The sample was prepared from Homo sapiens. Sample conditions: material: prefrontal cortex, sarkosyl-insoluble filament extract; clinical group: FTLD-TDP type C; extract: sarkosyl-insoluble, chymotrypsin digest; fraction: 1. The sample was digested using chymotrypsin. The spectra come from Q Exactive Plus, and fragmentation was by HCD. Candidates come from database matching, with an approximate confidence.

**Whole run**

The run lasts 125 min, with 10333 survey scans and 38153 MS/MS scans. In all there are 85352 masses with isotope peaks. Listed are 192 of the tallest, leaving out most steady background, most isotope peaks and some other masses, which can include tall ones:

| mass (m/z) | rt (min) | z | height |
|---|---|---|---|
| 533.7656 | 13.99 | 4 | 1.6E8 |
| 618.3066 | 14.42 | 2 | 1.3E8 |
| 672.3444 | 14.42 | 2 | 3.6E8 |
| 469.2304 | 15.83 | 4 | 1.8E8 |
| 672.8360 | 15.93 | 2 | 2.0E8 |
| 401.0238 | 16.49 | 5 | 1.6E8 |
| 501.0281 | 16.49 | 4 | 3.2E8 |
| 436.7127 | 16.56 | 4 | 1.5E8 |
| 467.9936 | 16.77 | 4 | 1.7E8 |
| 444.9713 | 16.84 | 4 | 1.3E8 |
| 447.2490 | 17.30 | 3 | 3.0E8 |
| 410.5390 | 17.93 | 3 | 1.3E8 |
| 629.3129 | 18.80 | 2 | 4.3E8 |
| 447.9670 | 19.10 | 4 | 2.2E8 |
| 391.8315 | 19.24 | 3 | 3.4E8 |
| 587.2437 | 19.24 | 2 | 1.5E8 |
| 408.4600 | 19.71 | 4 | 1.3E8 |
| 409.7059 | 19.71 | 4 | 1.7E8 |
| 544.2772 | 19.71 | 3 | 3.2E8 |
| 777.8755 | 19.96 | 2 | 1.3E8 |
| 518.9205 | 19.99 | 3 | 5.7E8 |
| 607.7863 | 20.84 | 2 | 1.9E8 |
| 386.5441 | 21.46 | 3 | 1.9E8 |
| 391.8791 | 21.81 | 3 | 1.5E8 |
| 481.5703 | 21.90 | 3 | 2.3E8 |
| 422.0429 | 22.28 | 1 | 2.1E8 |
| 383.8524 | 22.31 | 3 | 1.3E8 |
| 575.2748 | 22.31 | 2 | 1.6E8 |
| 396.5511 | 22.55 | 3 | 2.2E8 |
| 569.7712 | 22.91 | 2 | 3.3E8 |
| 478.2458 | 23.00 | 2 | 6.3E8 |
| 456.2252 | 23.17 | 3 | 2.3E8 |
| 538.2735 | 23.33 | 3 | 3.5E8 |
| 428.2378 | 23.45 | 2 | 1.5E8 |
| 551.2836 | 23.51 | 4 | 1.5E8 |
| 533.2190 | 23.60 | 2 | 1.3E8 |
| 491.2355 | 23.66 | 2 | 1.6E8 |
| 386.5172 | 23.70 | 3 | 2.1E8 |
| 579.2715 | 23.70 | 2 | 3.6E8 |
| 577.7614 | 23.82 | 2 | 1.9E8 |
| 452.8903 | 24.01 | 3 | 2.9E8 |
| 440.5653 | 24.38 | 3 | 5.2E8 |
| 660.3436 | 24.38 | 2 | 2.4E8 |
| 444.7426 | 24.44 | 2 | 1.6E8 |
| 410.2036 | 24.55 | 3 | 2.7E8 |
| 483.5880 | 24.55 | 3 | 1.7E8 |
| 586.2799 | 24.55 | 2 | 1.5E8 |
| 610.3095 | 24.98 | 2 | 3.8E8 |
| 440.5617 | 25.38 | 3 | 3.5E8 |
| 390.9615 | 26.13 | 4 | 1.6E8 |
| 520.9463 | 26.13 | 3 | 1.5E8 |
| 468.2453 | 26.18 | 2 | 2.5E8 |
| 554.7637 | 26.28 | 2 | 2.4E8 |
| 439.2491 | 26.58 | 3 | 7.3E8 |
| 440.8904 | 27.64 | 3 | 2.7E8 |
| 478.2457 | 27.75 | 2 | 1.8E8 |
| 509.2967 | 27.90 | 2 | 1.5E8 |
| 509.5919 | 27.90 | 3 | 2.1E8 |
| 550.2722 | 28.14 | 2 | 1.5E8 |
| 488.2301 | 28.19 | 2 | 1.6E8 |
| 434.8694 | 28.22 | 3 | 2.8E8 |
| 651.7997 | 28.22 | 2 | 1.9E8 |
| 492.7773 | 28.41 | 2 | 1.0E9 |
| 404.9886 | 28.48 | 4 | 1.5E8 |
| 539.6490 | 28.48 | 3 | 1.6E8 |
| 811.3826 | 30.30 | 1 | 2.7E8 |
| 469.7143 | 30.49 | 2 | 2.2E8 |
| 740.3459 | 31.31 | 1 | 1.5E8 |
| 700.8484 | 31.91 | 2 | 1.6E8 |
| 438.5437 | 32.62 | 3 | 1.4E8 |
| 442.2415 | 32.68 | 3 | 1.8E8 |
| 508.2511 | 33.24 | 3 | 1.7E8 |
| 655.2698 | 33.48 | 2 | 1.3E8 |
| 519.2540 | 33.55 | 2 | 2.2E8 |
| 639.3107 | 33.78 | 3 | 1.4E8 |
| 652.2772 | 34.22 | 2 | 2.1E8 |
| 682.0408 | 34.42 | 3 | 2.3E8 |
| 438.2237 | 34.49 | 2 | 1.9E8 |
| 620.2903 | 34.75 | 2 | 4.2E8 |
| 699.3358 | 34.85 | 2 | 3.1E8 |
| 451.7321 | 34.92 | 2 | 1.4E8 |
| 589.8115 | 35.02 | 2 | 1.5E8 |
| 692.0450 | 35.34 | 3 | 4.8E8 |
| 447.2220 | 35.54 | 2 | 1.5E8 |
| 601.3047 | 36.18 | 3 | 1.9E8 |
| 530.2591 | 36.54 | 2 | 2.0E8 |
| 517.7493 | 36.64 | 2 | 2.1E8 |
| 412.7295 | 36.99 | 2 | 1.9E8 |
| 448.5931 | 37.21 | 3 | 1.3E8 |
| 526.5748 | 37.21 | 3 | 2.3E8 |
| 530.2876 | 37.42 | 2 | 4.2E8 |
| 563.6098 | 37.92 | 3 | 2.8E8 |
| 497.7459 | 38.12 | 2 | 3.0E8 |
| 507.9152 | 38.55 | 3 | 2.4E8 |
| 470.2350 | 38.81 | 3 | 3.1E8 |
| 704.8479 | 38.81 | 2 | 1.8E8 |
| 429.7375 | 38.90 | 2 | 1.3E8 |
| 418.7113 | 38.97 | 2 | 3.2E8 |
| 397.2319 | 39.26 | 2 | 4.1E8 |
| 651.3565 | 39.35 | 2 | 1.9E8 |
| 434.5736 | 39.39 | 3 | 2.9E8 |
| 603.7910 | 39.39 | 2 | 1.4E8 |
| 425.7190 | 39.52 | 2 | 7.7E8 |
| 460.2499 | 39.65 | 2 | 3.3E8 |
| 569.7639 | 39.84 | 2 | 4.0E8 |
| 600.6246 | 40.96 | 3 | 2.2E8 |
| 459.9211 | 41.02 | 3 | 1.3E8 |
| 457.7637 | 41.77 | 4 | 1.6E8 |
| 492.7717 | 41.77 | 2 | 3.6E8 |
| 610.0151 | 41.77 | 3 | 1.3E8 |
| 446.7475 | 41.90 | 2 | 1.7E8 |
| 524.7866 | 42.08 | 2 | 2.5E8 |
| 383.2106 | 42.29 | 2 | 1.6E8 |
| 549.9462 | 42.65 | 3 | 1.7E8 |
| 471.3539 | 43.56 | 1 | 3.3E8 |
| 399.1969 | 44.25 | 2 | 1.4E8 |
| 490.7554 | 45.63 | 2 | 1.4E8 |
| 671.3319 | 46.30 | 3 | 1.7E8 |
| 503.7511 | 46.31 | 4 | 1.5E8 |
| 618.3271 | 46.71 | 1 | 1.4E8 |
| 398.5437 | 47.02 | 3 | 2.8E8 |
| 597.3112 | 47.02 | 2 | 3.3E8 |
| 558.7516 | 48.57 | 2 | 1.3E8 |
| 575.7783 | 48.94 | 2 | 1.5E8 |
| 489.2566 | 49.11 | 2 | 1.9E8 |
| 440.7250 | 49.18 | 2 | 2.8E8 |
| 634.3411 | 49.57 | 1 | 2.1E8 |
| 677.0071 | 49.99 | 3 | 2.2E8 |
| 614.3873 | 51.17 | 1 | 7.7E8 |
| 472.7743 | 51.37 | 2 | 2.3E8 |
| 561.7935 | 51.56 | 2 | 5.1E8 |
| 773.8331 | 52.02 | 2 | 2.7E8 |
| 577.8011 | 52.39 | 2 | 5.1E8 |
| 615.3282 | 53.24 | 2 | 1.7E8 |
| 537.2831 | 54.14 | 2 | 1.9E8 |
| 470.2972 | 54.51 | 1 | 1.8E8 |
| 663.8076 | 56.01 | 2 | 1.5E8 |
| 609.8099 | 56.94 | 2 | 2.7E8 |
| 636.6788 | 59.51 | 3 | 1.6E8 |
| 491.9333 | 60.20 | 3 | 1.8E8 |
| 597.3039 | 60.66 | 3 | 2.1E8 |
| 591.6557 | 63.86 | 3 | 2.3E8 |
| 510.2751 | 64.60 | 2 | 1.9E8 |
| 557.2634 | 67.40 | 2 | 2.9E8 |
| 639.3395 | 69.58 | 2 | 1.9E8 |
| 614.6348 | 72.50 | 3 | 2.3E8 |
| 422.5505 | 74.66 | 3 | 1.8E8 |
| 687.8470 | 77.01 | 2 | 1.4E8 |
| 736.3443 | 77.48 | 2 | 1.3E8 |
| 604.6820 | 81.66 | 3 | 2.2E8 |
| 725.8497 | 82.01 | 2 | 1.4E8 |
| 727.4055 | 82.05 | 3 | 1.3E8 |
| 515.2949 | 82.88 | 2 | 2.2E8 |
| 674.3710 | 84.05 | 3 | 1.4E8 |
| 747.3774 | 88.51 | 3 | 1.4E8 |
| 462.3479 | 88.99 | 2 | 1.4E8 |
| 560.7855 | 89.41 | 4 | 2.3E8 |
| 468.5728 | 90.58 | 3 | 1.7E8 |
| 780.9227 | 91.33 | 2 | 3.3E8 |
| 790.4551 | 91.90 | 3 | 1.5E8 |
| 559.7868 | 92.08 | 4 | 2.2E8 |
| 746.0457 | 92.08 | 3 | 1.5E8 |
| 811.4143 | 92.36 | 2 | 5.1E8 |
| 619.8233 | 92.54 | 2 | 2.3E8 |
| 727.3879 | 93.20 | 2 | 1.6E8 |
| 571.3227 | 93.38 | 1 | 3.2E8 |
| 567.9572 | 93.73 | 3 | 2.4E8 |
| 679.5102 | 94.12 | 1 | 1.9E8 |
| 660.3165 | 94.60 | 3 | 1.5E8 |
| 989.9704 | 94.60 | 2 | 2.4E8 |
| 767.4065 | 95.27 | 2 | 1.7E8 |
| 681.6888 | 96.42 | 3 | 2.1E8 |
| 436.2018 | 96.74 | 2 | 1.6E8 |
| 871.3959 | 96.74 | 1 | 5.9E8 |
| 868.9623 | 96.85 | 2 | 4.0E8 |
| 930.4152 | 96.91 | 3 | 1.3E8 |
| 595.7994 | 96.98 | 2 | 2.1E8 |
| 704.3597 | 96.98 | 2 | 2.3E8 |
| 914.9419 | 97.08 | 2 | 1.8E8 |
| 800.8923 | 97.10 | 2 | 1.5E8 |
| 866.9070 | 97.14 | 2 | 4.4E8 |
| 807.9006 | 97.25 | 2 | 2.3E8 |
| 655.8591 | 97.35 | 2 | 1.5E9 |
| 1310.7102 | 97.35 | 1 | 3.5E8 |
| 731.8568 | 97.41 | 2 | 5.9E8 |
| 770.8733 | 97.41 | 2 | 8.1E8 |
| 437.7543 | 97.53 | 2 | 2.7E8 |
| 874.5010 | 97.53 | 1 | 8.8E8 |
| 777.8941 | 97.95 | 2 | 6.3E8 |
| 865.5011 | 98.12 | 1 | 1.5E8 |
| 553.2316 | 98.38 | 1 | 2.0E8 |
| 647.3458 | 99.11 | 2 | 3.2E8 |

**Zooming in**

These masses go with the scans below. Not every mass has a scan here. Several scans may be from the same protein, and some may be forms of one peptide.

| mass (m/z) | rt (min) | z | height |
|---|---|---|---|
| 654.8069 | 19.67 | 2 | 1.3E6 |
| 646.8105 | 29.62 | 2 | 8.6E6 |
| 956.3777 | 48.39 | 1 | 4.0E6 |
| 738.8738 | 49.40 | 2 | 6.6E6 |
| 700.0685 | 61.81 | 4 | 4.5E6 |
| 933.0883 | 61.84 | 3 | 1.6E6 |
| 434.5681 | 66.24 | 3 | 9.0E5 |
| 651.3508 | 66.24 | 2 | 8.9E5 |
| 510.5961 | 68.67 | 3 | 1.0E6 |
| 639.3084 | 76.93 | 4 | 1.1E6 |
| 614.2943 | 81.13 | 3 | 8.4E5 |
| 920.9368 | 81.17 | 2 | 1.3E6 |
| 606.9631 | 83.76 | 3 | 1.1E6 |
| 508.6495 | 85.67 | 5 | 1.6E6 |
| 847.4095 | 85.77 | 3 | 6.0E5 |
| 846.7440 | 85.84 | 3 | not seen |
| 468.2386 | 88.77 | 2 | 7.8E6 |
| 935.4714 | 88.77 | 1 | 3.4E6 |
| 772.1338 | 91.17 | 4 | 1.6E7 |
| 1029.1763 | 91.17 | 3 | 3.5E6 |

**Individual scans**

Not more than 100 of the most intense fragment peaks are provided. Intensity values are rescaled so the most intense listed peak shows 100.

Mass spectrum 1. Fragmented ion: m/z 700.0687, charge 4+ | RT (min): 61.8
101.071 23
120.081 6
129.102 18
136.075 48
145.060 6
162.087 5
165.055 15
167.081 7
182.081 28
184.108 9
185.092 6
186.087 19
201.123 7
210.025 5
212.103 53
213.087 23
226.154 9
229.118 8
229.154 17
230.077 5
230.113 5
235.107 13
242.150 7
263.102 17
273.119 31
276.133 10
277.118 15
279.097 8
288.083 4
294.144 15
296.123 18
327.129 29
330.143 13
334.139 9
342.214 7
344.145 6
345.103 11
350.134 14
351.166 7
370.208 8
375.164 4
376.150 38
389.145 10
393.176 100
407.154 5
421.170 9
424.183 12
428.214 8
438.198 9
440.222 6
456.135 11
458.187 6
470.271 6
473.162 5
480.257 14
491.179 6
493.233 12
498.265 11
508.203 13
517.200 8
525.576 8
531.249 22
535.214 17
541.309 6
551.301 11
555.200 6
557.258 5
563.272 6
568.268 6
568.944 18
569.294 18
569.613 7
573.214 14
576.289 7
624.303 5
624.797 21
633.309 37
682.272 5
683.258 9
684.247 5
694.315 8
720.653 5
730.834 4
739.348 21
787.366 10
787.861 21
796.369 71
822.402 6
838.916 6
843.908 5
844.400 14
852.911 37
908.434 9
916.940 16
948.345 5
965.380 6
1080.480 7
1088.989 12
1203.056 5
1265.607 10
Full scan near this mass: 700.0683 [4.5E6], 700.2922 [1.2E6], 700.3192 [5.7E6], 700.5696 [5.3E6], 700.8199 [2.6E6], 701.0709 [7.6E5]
Top hit: KPSDEHKTDLNPDNLQGGDDLDPNY [very high, 99%]
Source protein: Creatine kinase B-type (CKB, P12277)
Marked peaks: 101.07: imm. Q, 136.08: imm. Y, 167.08: internal-PS-H2O, 182.08: y1+, 184.11: internal-NP-CO, 185.09: internal-PS, 186.09: internal-QG, 201.12: internal-DL-CO, 212.10: internal-NP, 213.09: internal-PD, 226.15: b2+, 229.12: internal-DL, 230.08: internal-DN, 242.15: internal-LQ, 279.10: y2-NH3+, 288.08: internal-GDD, 296.12: y2+, 327.13: internal-NPD, 344.15: internal-DDL, 345.10: internal-GGDD, 375.16: y3-H2O+, 376.15: y3-NH3+, 393.18: y3+, 428.21: b4+, 491.18: y4-NH3+, 493.23: b13+++, 508.20: y4+, 531.25: b14+++, 557.26: b5+, 568.27: internal-PDNLQ, 568.94: b15+++, 576.29: b10++, 624.30: b11-H2O++, 624.80: b11-NH3++, 633.31: b11++, 694.32: b6+, 730.83: b13-NH3++, 739.35: b13++, 787.37: b14-H2O++, 787.86: b14-NH3++, 796.37: b14++, 822.40: b7+, 843.91: b15-H2O++, 844.40: b15-NH3++, 852.91: b15++, 908.43: b16-NH3++, 916.94: b16++, 965.38: y9+, 1080.48: b20-NH3++, 1088.99: b20++, 1265.61: b11+

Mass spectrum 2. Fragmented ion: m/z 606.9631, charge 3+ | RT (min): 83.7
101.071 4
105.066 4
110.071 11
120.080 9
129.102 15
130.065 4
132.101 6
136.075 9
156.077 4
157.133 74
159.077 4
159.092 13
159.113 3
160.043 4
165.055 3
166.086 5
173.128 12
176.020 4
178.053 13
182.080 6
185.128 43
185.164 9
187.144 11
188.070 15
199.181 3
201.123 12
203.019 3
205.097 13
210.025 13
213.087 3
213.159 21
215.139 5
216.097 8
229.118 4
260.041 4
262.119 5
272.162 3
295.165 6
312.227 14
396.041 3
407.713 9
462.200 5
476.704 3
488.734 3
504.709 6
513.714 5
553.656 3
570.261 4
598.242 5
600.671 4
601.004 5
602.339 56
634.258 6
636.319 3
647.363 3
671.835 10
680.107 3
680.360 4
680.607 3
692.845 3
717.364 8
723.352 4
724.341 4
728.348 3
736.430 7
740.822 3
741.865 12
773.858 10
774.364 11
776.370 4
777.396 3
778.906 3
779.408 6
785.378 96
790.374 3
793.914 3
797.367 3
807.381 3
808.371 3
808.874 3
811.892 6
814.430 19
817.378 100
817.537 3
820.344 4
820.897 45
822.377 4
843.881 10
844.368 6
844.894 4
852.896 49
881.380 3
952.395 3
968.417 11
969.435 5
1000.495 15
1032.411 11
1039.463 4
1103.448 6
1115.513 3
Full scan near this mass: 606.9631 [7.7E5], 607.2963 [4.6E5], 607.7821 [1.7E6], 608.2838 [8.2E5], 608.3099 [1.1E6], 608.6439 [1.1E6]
Top hit: LASGM(+15.99)ARDWPDARGIW with an M+1 precursor [very high, 99%]
Source protein: Creatine kinase B-type (CKB, P12277) (or a close relative)
Marked peaks: 157.13: a2+, 159.08: internal-AS, 159.09: imm. W, 185.13: b2+, 205.10: y1+, 213.09: internal-PD, 216.10: internal-ASG, 272.16: b3+, 407.71: y7++, 602.34: y5+, 636.32: y10++, 671.84: y11++, 717.36: y6+, 741.87: y13-CH4SO++, 773.86: y13++, 774.36: y13++ isotope, 785.38: y14-CH4SO++, 808.37: y14-H2O++, 808.87: y14-NH3++, 817.38: y14++, 820.90: y15-CH4SO++, 843.88: y15-H2O++, 852.90: y15++, 1000.50: y8+, 1115.51: y9+

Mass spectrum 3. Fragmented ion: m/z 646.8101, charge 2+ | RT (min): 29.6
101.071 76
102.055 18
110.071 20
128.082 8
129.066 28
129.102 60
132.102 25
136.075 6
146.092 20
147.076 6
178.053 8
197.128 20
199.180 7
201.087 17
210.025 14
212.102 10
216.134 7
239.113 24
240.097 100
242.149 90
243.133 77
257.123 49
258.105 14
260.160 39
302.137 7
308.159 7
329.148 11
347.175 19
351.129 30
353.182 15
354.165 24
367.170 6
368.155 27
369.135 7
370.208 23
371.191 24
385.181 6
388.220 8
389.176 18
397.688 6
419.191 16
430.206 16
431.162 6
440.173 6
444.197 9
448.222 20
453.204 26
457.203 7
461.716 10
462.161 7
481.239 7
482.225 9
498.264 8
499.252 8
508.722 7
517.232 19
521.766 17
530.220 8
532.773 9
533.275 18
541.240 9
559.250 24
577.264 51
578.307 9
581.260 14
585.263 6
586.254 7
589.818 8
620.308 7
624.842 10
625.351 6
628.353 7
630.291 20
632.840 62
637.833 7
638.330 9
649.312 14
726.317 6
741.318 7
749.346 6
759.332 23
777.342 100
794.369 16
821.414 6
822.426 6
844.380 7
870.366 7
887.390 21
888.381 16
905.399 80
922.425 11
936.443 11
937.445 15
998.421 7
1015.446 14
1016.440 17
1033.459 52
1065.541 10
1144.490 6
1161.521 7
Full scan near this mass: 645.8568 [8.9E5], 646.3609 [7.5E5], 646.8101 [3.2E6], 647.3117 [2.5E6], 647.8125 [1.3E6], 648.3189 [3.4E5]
Top hit: KSMTEAEQQQL [very high, 99%]
Source protein: Creatine kinase B-type (CKB, P12277)
Marked peaks: 101.07: imm. Q, 102.06: imm. E, 132.10: y1+, 216.13: b2+, 242.15: y2-H2O+, 243.13: y2-NH3+, 260.16: y2+, 347.18: b3+, 370.21: y3-H2O+, 371.19: y3-NH3+, 385.18: internal-QQQ, 388.22: y3+, 389.18: b7++, 430.21: b4-H2O+, 444.20: b8-H2O++, 448.22: b4+, 453.20: b8++, 457.20: internal-AEQQ, 498.26: y4-H2O+, 499.25: y4-NH3+, 508.72: b9-NH3++, 517.23: b9++, 559.25: b5-H2O+, 577.26: b5+, 581.26: b10++, 630.29: b6-H2O+, 749.35: a7+, 759.33: b7-H2O+, 777.34: b7+, 887.39: b8-H2O+, 888.38: b8-NH3+, 905.40: b8+, 1015.45: b9-H2O+, 1016.44: b9-NH3+, 1033.46: b9+, 1144.49: b10-NH3+, 1161.52: b10+

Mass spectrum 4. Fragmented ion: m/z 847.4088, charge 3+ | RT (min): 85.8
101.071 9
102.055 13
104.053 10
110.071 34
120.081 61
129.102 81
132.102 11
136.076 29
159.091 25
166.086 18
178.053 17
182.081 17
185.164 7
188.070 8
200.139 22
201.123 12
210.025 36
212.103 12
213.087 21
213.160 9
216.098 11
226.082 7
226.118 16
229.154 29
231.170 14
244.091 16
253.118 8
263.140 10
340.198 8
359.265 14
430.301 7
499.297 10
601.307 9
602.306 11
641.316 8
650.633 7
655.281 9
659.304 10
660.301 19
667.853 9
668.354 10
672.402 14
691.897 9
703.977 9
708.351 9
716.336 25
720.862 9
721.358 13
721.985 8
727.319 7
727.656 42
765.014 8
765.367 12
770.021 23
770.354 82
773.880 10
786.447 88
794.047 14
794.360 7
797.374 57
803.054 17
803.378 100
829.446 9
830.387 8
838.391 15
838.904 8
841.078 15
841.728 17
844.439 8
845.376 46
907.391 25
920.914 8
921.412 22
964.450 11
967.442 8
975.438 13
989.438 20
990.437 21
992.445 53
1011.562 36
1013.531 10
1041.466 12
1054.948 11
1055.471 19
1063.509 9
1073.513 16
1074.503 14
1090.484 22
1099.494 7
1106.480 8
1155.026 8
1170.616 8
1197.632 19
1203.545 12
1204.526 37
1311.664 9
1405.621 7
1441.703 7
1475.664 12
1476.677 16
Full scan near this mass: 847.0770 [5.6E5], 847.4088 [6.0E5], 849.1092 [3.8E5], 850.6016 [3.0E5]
Top hit: RFPAEDEFPDLSAHNNHMAKVL with an M+2 precursor [very high, 98%]
Source protein: Creatine kinase B-type (CKB, P12277)
Marked peaks: 102.06: imm. E, 104.05: imm. M, 110.07: imm. H, 120.08: imm. F, 132.10: y1+, 213.16: y2-H2O+, 231.17: y2+, 359.27: y3+, 430.30: y4+, 601.31: b5+, 602.31: y11-H2O++, 659.30: b11++, 667.85: y12++, 668.35: y12++ isotope, 716.34: b6+, 838.90: y15-NH3++, 845.38: b7+, 920.91: b16++, 921.41: b16++ isotope, 964.45: a8+, 989.44: b17++, 992.45: b8+, 1090.48: b19++, 1204.53: b10+, 1475.66: b13+, 1476.68: b13+ isotope

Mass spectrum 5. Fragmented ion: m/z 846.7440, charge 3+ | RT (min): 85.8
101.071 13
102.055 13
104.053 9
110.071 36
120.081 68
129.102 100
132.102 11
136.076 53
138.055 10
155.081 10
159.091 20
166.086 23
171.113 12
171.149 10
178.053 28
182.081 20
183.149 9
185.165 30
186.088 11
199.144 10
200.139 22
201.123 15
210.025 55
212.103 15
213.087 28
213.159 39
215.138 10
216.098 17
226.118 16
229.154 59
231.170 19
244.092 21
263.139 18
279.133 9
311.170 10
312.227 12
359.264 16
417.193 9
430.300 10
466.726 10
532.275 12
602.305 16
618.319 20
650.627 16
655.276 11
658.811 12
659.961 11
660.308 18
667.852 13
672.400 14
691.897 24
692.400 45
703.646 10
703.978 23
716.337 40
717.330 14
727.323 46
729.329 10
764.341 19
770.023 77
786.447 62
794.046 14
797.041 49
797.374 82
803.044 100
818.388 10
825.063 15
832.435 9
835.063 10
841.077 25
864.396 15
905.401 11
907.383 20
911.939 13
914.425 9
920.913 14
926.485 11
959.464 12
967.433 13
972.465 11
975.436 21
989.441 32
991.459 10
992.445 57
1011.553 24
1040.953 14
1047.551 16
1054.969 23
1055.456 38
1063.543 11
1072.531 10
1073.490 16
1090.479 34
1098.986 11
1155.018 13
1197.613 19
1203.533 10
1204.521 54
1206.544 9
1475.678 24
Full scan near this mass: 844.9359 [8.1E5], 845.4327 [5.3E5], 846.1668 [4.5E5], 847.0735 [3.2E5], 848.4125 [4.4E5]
Top hit: RFPAEDEFPDLSAHNNHMAKVL [very high, 99%]
Source protein: Creatine kinase B-type (CKB, P12277)
Marked peaks: 102.06: imm. E, 104.05: imm. M, 110.07: imm. H, 120.08: imm. F, 132.10: y1+, 213.16: y2-H2O+, 231.17: y2+, 359.26: y3+, 430.30: y4+, 532.28: y9++, 602.31: y11-H2O++, 667.85: y12++, 716.34: b6+, 729.33: b13-H2O++, 911.94: y16++, 920.91: b16++, 926.49: y8+, 989.44: b17++, 992.45: b8+, 1054.97: b18++, 1063.54: y9+, 1090.48: b19++, 1204.52: b10+, 1475.68: b13+

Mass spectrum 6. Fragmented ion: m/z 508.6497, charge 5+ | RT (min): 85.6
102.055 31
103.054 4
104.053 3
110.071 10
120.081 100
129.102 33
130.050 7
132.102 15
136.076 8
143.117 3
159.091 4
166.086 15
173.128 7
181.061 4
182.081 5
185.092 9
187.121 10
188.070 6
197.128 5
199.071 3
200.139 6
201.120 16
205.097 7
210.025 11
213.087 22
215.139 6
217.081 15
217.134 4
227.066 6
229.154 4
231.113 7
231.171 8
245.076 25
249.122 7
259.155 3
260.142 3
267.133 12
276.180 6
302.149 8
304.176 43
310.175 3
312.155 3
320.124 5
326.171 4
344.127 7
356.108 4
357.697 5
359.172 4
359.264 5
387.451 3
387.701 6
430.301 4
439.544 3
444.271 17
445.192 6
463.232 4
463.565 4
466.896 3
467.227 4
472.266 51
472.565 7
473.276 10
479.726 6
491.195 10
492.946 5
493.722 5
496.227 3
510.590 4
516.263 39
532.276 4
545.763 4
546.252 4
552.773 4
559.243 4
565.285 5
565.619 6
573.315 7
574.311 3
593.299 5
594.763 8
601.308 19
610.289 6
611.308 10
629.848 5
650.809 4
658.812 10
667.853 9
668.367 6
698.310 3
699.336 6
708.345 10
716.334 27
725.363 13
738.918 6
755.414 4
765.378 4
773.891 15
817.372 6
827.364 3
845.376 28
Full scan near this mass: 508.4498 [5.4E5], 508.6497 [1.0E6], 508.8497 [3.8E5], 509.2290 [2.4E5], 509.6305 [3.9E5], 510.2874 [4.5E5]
Top hit: RFPAEDEFPDLSAHNNHMAKVL with an M+1 precursor [very high, 99%]
Source protein: Creatine kinase B-type (CKB, P12277)
Marked peaks: 102.06: imm. E, 104.05: imm. M, 110.07: imm. H, 120.08: imm. F, 132.10: y1+, 185.09: internal-PD-CO, 200.14: internal-AK, 201.12: b3++, 213.09: internal-PD, 217.08: internal-ED-CO, 227.07: internal-ED-H2O, 231.17: y2+, 245.08: internal-ED, 276.18: a2+, 304.18: b2+, 326.17: internal-PDL, 359.26: y3+, 430.30: y4+, 444.27: a4+, 472.27: b4+, 516.26: y14+++, 532.28: y9++, 565.29: y15+++, 565.62: y15+++ isotope, 573.32: a5+, 601.31: b5+, 611.31: y11++, 667.85: y12++, 716.33: b6+, 725.36: y13++, 765.38: y14-NH3++, 773.89: y14++, 827.36: b7-H2O+, 845.38: b7+

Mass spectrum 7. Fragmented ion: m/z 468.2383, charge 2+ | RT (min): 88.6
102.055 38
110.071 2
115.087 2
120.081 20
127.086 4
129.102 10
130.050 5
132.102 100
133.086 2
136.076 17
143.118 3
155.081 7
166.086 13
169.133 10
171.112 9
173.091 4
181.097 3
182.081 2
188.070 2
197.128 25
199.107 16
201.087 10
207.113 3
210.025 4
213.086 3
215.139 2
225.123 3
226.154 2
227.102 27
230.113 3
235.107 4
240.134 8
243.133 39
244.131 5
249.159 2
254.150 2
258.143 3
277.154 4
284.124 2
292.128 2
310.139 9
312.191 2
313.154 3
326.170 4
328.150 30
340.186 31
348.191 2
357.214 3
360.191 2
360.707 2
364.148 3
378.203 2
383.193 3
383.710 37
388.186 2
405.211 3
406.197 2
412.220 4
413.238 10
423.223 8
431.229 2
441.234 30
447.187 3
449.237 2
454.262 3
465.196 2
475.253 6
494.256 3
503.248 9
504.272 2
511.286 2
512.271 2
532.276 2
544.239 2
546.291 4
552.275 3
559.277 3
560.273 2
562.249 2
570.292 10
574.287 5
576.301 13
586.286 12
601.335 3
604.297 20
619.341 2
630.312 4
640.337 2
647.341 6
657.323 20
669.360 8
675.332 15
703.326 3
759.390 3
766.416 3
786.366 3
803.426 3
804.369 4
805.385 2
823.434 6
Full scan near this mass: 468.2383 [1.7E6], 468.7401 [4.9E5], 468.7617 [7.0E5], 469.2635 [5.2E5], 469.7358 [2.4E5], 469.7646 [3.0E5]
Top hit: TPELYAEL [high, 95%]
Source protein: Creatine kinase B-type (CKB, P12277)
Marked peaks: 102.06: imm. E, 132.10: y1+, 136.08: imm. Y, 171.11: a2+, 173.09: internal-AE-CO, 181.10: b2-H2O+, 199.11: b2+, 201.09: internal-AE, 207.11: internal-YA-CO, 227.10: internal-PE, 235.11: internal-YA, 243.13: y2-H2O+, 249.16: internal-LY-CO, 277.15: internal-LY, 310.14: b3-H2O+, 328.15: b3+, 340.19: internal-PEL, 348.19: internal-LYA, 364.15: internal-YAE, 388.19: internal-ELY-H2O, 406.20: internal-ELY, 413.24: a4+, 423.22: b4-H2O+, 441.23: b4+, 503.25: internal-PELY, 574.29: internal-PELYA, 576.30: a5+, 586.29: b5-H2O+, 604.30: b5+, 647.34: a6+, 657.32: b6-H2O+, 675.33: b6+, 703.33: internal-PELYAE, 786.37: b7-H2O+, 804.37: b7+

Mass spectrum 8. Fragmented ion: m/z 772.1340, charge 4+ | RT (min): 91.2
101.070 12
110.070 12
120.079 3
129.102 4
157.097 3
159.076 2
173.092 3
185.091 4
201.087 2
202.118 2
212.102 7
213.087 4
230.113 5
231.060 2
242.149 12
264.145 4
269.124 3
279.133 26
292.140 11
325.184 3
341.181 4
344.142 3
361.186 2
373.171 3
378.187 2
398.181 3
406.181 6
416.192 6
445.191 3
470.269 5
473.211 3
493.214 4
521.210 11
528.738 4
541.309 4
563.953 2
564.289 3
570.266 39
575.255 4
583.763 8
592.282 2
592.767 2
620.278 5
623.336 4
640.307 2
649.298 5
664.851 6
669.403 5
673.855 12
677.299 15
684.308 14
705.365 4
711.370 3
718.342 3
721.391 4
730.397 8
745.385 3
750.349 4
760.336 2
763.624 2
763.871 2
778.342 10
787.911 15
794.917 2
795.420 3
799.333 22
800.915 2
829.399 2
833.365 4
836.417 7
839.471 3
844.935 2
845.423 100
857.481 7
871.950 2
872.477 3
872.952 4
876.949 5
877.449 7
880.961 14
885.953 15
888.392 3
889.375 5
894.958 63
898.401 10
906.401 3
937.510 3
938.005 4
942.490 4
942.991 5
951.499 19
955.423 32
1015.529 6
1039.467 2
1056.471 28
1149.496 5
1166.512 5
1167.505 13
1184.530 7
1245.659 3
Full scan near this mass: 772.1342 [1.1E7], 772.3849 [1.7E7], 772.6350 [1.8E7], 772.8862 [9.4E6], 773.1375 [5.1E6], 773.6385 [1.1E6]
Top hit: AELRAKSTPSGFTLDDVIQTGVDNPGHPY [very high, 99%]
Source protein: Creatine kinase B-type (CKB, P12277)
Marked peaks: 101.07: imm. Q, 110.07: imm. H, 120.08: imm. F, 129.10: internal-GV-CO, 157.10: internal-GV, 159.08: internal-TG, 173.09: a2+, 185.09: internal-PS, 201.09: b2+, 202.12: internal-QT-CO, 212.10: internal-NP, 230.11: internal-QT, 231.06: internal-DD, 242.15: internal-IQ, 269.12: internal-NPG, 279.13: y2+, 292.14: internal-PGH, 344.14: internal-LDD, 373.17: internal-STPS, 398.18: y3-H2O+, 406.18: internal-NPGH, 416.19: y3+, 445.19: internal-TLDD, 470.27: b4+, 473.21: y4+, 528.74: y10++, 541.31: b5+, 563.95: b16+++, 564.29: b16+++ isotope, 570.27: y5+, 583.76: y11-H2O++, 592.77: y11++, 623.34: b12++, 640.31: y12-H2O++, 664.85: b13-H2O++, 669.40: b6+, 673.86: b13++, 684.31: y6+, 721.39: b14-H2O++, 730.40: b14++, 787.91: b15++, 799.33: y7+, 836.42: b16-H2O++, 839.47: b8-H2O+, 845.42: b16++, 857.48: b8+, 885.95: b17-H2O++, 894.96: b17++, 898.40: y8+, 937.51: b9-NH3+, 942.49: b18-H2O++, 942.99: b18-NH3++, 951.50: b18++, 955.42: y9+, 1015.53: b19++, 1056.47: y10+, 1166.51: y11-H2O+, 1167.51: y11-NH3+, 1184.53: y11+, 1245.66: b12+

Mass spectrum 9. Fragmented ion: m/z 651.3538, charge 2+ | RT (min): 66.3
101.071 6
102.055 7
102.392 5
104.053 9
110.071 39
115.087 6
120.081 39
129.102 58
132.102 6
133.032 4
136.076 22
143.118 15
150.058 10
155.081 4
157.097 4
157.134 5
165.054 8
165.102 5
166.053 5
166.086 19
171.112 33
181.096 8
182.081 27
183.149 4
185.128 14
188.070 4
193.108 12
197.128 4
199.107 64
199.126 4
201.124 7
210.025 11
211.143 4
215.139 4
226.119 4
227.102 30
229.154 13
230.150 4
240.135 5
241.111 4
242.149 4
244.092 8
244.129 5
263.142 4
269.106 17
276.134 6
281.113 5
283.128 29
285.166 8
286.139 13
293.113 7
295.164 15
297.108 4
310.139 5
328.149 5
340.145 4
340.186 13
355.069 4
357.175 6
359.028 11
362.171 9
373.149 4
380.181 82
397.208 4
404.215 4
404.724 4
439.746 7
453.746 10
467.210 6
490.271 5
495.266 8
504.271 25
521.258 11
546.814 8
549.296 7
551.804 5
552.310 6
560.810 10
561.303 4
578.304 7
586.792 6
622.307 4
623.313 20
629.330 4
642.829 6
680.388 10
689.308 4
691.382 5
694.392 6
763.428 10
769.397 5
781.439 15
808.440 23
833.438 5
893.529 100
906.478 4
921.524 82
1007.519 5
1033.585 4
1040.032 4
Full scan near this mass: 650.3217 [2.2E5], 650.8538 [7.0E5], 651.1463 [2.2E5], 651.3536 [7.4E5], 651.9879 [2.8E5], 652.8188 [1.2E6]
Top hit: HMAKVLTPELY [high, 90%]
Source protein: Creatine kinase B-type (CKB, P12277)
Marked peaks: 102.06: imm. E, 104.05: imm. M, 110.07: imm. H, 136.08: imm. Y, 182.08: y1+, 241.11: a2+, 269.11: b2+, 295.16: y2+, 310.14: internal-TPE-H2O, 328.15: internal-TPE, 340.15: b3+, 340.19: internal-PEL, 439.75: b8++, 495.27: b9-H2O++, 504.27: b9++, 521.26: y4+, 549.30: b5-H2O+, 551.80: b10-H2O++, 552.31: b10-H2O++ isotope, 560.81: b10++, 622.31: y5+, 642.83: p-NH3++, 680.39: b6+, 763.43: b7-H2O+, 781.44: b7+, 1007.52: b9+, 1033.59: y9+

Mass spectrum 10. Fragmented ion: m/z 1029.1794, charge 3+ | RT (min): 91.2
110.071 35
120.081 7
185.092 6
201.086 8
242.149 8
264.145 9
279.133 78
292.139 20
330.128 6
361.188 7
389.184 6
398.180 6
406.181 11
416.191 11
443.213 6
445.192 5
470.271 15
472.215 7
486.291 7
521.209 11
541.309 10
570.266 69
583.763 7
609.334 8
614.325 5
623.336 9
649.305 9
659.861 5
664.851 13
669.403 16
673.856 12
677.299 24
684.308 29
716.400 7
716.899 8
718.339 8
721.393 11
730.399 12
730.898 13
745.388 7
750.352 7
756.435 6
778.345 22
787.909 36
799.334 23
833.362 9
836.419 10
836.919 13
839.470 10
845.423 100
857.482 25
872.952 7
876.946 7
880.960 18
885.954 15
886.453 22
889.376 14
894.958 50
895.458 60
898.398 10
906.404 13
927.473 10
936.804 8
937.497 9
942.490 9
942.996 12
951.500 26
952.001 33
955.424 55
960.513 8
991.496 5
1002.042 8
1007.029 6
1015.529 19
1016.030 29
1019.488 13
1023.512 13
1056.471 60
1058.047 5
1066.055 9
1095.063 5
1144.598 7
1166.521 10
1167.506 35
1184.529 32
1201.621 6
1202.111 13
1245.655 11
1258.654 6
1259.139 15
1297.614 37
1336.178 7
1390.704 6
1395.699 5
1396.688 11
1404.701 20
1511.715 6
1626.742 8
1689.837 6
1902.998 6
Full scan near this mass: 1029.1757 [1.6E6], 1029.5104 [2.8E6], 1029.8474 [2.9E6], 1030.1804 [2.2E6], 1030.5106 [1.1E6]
The same neutral mass as scan 8, at another charge and at about the same time. Shared peaks include scan 8's y3+, y5+, y6+, y7+, y8+, y9+, y10+ and y11+.
Top hit: AELRAKSTPSGFTLDDVIQTGVDNPGHPY [very high, 99%]
Source protein: Creatine kinase B-type (CKB, P12277)
Marked peaks: 110.07: imm. H, 120.08: imm. F, 185.09: internal-PS, 201.09: b2+, 242.15: internal-IQ, 279.13: y2+, 292.14: internal-PGH, 330.13: internal-DDV, 398.18: y3-H2O+, 406.18: internal-NPGH, 416.19: y3+, 443.21: internal-LDDV, 445.19: internal-TLDD, 470.27: b4+, 541.31: b5+, 570.27: y5+, 583.76: y11-H2O++, 614.33: b12-H2O++, 623.34: b12++, 649.31: y12++, 664.85: b13-H2O++, 669.40: b6+, 673.86: b13++, 684.31: y6+, 721.39: b14-H2O++, 730.40: b14++, 730.90: b14++ isotope, 756.44: b7+, 787.91: b15++, 799.33: y7+, 836.42: b16-H2O++, 836.92: b16-H2O++ isotope, 839.47: b8-H2O+, 845.42: b16++, 857.48: b8+, 885.95: b17-H2O++, 886.45: b17-NH3++, 894.96: b17++, 895.46: b17++ isotope, 898.40: y8+, 942.49: b18-H2O++, 943.00: b18-H2O++ isotope, 951.50: b18++, 952.00: b18++ isotope, 955.42: y9+, 1015.53: b19++, 1016.03: b19++ isotope, 1056.47: y10+, 1066.06: b20++, 1166.52: y11-H2O+, 1167.51: y11-NH3+, 1184.53: y11+, 1201.62: b23++, 1245.66: b12+, 1297.61: y12+, 1396.69: y13+, 1511.72: y14+, 1626.74: y15+, 1689.84: b16+

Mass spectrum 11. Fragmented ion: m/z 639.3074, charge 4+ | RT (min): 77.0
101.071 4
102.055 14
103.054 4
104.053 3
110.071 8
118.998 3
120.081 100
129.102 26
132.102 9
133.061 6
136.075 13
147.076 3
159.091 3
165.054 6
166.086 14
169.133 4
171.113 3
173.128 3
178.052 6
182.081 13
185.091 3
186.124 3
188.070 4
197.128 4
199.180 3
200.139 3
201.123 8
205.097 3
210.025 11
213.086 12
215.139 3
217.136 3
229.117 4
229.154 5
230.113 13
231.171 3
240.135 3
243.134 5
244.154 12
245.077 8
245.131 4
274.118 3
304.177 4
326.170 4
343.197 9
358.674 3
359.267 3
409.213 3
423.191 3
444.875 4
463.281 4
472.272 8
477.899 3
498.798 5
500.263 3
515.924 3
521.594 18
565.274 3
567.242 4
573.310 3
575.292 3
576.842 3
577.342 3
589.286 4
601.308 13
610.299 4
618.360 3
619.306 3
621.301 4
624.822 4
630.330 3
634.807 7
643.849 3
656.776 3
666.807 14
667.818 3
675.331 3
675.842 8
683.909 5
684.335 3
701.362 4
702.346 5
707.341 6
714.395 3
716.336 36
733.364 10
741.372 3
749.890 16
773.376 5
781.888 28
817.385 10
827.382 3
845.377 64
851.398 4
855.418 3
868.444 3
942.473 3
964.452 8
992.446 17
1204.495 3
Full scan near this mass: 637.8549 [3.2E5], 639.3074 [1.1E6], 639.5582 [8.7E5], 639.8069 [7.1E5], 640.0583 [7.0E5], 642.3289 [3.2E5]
Against scan 5, this peptide measures about 15.99 Da heavier. Shared peaks include scan 5's b6+, b8+, y1+, y2+ and y3+. Moved by the same mass, divided by the ion's charge: scan 5's y8+ to 942.47, y12++ to 675.84.
Top hit: RFPAEDEFPDLSAHNNHM(+15.99)AKVL [very high, 99%]
Source protein: Creatine kinase B-type (CKB, P12277)
Marked peaks: 102.06: imm. E, 104.05: imm. M, 110.07: imm. H, 120.08: imm. F, 132.10: y1+, 173.13: internal-LS-CO, 185.09: internal-PD-CO, 200.14: internal-AK, 201.12: internal-LS, 213.09: internal-PD, 229.12: internal-DL, 231.17: y2+, 245.08: internal-ED, 304.18: b2+, 326.17: internal-PDL, 358.67: b6++, 359.27: y3+, 423.19: b7++, 472.27: b4+, 521.59: y14+++, 573.31: a5+, 577.34: y5+, 601.31: b5+, 610.30: y11-H2O++, 619.31: y11++, 621.30: internal-PDLSAH, 634.81: p-H2O++++, 643.85: y12-CH4SO++, 675.84: y12++, 701.36: y13-CH4SO++, 714.40: y6+, 716.34: b6+, 733.36: y13++, 749.89: y14-CH4SO++, 773.38: y14-NH3++, 781.89: y14++, 817.39: a7+, 845.38: b7+, 855.42: y15++, 942.47: y8+, 964.45: a8+, 992.45: b8+

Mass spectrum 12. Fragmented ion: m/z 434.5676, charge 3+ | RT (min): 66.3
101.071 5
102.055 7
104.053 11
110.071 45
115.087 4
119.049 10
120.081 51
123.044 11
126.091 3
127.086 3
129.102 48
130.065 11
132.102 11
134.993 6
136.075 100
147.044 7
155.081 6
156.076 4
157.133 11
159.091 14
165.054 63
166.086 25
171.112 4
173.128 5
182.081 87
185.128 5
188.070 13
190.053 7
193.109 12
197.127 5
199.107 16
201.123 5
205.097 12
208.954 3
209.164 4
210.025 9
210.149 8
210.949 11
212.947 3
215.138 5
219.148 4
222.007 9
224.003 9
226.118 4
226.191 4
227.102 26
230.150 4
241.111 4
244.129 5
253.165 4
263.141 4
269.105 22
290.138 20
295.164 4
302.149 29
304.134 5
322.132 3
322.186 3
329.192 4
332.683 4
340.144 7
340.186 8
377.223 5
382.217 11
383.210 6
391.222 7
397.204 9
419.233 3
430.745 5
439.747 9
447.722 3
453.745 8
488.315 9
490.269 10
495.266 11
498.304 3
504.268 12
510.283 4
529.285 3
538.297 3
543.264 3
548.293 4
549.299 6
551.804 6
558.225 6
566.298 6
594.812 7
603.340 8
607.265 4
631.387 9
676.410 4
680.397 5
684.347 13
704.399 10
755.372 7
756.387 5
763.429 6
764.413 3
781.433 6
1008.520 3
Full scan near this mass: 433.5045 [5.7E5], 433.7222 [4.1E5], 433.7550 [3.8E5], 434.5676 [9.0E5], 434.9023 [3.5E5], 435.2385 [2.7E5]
Same neutral mass as scan 9, in a different charge state and at about the same time. Recurring here: scan 9's b2+, b3+, b6+, b7+, b8++, b9++, y1+ and y2+.
Top hit: HMAKVLTPELY [very high, 99%]
Source protein: Creatine kinase B-type (CKB, P12277)
Marked peaks: 102.06: imm. E, 104.05: imm. M, 110.07: imm. H, 136.08: imm. Y, 182.08: y1+, 241.11: a2+, 269.11: b2+, 295.16: y2+, 322.13: b3-H2O+, 340.14: b3+, 340.19: internal-PEL, 382.22: b7-H2O++, 391.22: b7++, 430.75: b8-H2O++, 439.75: b8++, 495.27: b9-H2O++, 504.27: b9++, 549.30: b5-H2O+, 551.80: b10-H2O++, 680.40: b6+, 763.43: b7-H2O+, 764.41: b7-NH3+, 781.43: b7+

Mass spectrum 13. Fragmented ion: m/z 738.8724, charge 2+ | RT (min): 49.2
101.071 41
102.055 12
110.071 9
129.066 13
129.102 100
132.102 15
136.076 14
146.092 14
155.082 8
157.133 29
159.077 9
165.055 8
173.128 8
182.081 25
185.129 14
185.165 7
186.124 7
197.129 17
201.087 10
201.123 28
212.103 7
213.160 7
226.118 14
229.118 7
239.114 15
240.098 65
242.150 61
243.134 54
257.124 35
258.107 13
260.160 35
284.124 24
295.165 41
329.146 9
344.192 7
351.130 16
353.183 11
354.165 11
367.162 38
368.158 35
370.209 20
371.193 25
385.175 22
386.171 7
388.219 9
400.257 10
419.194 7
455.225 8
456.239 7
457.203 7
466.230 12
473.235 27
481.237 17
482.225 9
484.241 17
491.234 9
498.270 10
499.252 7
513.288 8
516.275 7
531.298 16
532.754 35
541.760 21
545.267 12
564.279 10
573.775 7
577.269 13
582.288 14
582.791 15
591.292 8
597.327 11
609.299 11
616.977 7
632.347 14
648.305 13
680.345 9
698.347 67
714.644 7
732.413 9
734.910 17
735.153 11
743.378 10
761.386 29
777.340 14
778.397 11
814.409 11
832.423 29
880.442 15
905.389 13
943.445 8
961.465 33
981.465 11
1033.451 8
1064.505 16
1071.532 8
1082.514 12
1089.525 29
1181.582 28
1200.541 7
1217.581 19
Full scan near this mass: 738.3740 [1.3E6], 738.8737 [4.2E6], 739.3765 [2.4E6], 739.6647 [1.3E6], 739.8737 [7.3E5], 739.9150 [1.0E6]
Relative to scan 3, the neutral mass is about 184.12 Da heavier. The peaks in common include that scan's y1+, y2+ and y3+. Shifted by that mass: that scan's b2+ to 400.26 (b4+ here), b3+ to 531.30 (b5+ here), b4+ to 632.35 (b6+ here), b5+ to 761.39 (b7+ here), b7+ to 961.47 (b9+ here).
Top hit: ALKSMTEAEQQQL [very high, 99%]
Source protein: Creatine kinase B-type (CKB, P12277)
Marked peaks: 101.07: imm. Q, 102.06: imm. E, 132.10: y1+, 157.13: a2+, 185.13: b2+, 242.15: y2-H2O+, 243.13: y2-NH3+, 260.16: y2+, 329.15: internal-AEQ, 370.21: y3-H2O+, 371.19: y3-NH3+, 388.22: y3+, 400.26: b4+, 457.20: internal-AEQQ, 481.24: b9++, 498.27: y4-H2O+, 499.25: y4-NH3+, 513.29: b5-H2O+, 516.28: y4+, 531.30: b5+, 545.27: b10++, 609.30: b11++, 632.35: b6+, 698.35: y6-H2O+, 743.38: b7-H2O+, 761.39: b7+, 814.41: b8-H2O+, 832.42: b8+, 961.47: b9+, 1089.53: b10+, 1217.58: b11+

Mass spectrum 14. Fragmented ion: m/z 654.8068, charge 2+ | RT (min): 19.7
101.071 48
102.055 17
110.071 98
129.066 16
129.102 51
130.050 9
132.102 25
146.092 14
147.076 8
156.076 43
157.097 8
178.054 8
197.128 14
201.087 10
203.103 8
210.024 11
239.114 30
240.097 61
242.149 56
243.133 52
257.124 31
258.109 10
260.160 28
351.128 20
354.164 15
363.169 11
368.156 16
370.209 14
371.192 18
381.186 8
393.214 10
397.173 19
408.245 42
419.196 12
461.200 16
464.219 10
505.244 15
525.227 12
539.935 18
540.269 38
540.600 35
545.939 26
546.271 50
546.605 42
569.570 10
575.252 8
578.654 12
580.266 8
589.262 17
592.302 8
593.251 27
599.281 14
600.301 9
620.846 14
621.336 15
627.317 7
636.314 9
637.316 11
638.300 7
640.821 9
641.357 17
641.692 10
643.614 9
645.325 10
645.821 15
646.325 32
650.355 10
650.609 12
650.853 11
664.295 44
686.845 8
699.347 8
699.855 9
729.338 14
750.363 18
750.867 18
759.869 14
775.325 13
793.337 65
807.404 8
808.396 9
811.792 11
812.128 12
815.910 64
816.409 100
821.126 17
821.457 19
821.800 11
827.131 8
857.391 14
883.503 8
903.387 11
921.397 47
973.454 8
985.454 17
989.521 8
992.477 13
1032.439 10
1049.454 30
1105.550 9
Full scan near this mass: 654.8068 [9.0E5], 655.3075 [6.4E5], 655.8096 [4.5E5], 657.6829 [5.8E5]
Relative to scan 3, the neutral mass is about 15.99 Da heavier. Recurring here: scan 3's y1+ and y2+. Shifted by that mass, divided by the ion's charge: that scan's b3+ to 363.17, b4+ to 464.22, b7+ to 793.34, b7++ to 397.17, b8+ to 921.40.
Top hit: KSM(+15.99)TEAEQQQL [very high, 99%]
Source protein: Creatine kinase B-type (CKB, P12277)
Marked peaks: 101.07: imm. Q, 102.06: imm. E, 132.10: y1+, 242.15: y2-H2O+, 243.13: y2-NH3+, 260.16: y2+, 363.17: b3+, 370.21: y3-H2O+, 371.19: y3-NH3+, 397.17: b7++, 461.20: b8++, 464.22: b4+, 525.23: b9++, 575.25: b5-H2O+, 589.26: b10++, 600.30: b6-CH4SO+, 645.33: y5+, 664.30: b6+, 729.34: b7-CH4SO+, 775.33: b7-H2O+, 793.34: b7+, 903.39: b8-H2O+, 921.40: b8+, 985.45: b9-CH4SO+, 1049.45: b9+

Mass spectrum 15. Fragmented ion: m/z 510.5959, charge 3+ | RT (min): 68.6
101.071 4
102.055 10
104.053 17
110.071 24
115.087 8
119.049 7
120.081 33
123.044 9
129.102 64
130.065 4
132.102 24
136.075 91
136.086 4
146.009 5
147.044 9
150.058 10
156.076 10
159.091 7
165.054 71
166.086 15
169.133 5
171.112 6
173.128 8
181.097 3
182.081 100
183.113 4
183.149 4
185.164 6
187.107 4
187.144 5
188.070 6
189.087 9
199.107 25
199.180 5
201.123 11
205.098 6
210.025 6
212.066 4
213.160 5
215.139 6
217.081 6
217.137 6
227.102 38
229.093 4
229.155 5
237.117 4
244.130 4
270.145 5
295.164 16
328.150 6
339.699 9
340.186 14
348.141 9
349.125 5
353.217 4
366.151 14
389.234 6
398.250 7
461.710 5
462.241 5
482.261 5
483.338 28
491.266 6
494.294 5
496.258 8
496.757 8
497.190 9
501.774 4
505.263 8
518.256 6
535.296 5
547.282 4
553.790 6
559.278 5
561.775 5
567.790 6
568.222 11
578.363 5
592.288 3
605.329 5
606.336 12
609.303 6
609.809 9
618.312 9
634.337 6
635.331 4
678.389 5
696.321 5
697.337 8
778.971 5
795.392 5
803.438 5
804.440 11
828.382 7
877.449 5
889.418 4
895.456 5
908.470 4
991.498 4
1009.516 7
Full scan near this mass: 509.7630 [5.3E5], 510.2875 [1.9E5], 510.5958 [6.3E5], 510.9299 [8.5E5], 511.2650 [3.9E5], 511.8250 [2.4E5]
Compared with scan 9, the neutral mass is about 228.07 Da heavier. The peaks in common include scan 9's y1+ and y2+. Shifted by that mass, divided by the ion's charge: that scan's b2+ to 497.19 (b4+ here), b3+ to 568.22 (b5+ here), b6+ to 908.47 (b8+ here), b7+ to 1009.52 (b9+ here), b8++ to 553.79 (b10++ here).
Top hit: NNHMAKVLTPELY [very high, 99%]
Source protein: Creatine kinase B-type (CKB, P12277)
Marked peaks: 102.06: imm. E, 104.05: imm. M, 110.07: imm. H, 136.08: imm. Y, 182.08: y1+, 212.07: b2-NH3+, 229.09: b2+, 295.16: y2+, 328.15: internal-TPE, 340.19: internal-PEL, 348.14: b3-H2O+, 349.13: b3-NH3+, 366.15: b3+, 496.26: b9-H2O++, 496.76: b9-NH3++, 497.19: b4+, 505.26: b9++, 553.79: b10++, 568.22: b5+, 609.30: b11-H2O++, 618.31: b11++, 696.32: b6+, 795.39: b7+, 908.47: b8+, 991.50: b9-H2O+, 1009.52: b9+

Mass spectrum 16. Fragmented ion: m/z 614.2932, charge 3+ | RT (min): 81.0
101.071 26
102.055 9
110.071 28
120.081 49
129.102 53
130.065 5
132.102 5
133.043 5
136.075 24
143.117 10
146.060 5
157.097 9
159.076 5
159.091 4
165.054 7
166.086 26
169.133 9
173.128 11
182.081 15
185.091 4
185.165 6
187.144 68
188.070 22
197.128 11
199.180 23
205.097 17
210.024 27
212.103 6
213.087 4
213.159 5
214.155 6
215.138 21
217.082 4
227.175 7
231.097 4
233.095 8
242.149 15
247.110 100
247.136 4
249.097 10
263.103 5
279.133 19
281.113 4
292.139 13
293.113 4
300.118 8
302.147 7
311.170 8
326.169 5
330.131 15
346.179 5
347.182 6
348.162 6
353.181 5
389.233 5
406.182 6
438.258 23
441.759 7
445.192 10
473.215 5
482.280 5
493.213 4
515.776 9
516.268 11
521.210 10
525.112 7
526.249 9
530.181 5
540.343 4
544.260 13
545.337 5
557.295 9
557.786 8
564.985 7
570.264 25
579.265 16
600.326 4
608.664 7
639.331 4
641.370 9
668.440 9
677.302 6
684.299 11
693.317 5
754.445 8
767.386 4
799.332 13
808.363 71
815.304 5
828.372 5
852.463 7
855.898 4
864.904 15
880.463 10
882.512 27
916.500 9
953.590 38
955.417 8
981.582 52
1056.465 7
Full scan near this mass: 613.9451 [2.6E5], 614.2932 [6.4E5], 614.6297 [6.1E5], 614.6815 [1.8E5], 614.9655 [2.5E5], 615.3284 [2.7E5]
Against scan 8, this peptide measures about 1244.65 Da lighter. The peaks in common include scan 8's y2+, y4+, y5+, y6+, y7+, y9+ and y10+.
Top hit: TLDDVIQTGVDNPGHPY [very high, 99%]
Source protein: Creatine kinase B-type (CKB, P12277)
Marked peaks: 101.07: imm. Q, 110.07: imm. H, 136.08: imm. Y, 182.08: y1+, 187.14: a2+, 197.13: b2-H2O+, 215.14: b2+, 279.13: y2+, 292.14: internal-PGH, 330.13: internal-DDV, 406.18: internal-NPGH, 445.19: b4+, 473.22: y4+, 526.25: b5-H2O+, 544.26: b5+, 570.26: y5+, 639.33: b6-H2O+, 684.30: y6+, 767.39: b7-H2O+, 799.33: y7+, 955.42: y9+, 1056.47: y10+

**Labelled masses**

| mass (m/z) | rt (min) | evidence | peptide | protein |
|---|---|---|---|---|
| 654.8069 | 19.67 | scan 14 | KSM(+15.99)TEAEQQQL | CKB |
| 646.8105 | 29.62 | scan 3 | KSMTEAEQQQL | CKB |
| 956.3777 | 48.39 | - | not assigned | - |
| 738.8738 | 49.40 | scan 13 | ALKSMTEAEQQQL | CKB |
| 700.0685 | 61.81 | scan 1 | KPSDEHKTDLNPDNLQGGDDLDPNY | CKB |
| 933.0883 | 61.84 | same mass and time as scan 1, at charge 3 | KPSDEHKTDLNPDNLQGGDDLDPNY | CKB |
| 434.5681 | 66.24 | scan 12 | HMAKVLTPELY | CKB |
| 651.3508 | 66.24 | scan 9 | HMAKVLTPELY | CKB |
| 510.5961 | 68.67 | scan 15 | NNHMAKVLTPELY | CKB |
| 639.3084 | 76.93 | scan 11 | RFPAEDEFPDLSAHNNHM(+15.99)AKVL | CKB |
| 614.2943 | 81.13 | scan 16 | TLDDVIQTGVDNPGHPY | CKB |
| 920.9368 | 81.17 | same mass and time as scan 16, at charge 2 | TLDDVIQTGVDNPGHPY | CKB |
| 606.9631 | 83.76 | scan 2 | LASGM(+15.99)ARDWPDARGIW with an M+1 precursor | CKB (or a close relative) |
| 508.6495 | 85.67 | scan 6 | RFPAEDEFPDLSAHNNHMAKVL with an M+1 precursor | CKB |
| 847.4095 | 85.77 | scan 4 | RFPAEDEFPDLSAHNNHMAKVL with an M+2 precursor | CKB |
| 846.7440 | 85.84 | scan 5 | RFPAEDEFPDLSAHNNHMAKVL | CKB |
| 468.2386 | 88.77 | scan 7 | TPELYAEL | CKB |
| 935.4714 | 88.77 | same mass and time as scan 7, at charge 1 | TPELYAEL | CKB |
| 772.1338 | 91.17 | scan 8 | AELRAKSTPSGFTLDDVIQTGVDNPGHPY | CKB |
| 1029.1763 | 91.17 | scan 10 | AELRAKSTPSGFTLDDVIQTGVDNPGHPY | CKB |

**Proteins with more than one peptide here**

- Scans 1, 2, 3, 4, 5, 6, 7, 8, 9, 10, 11, 12, 13, 14, 15 and 16: 10 peptides of Creatine kinase B-type (CKB, P12277). These scans cover residues 13-68, 101-125, 175-187 and 203-218 of its 381 residues. 1 of the peptides could also come from a close relative.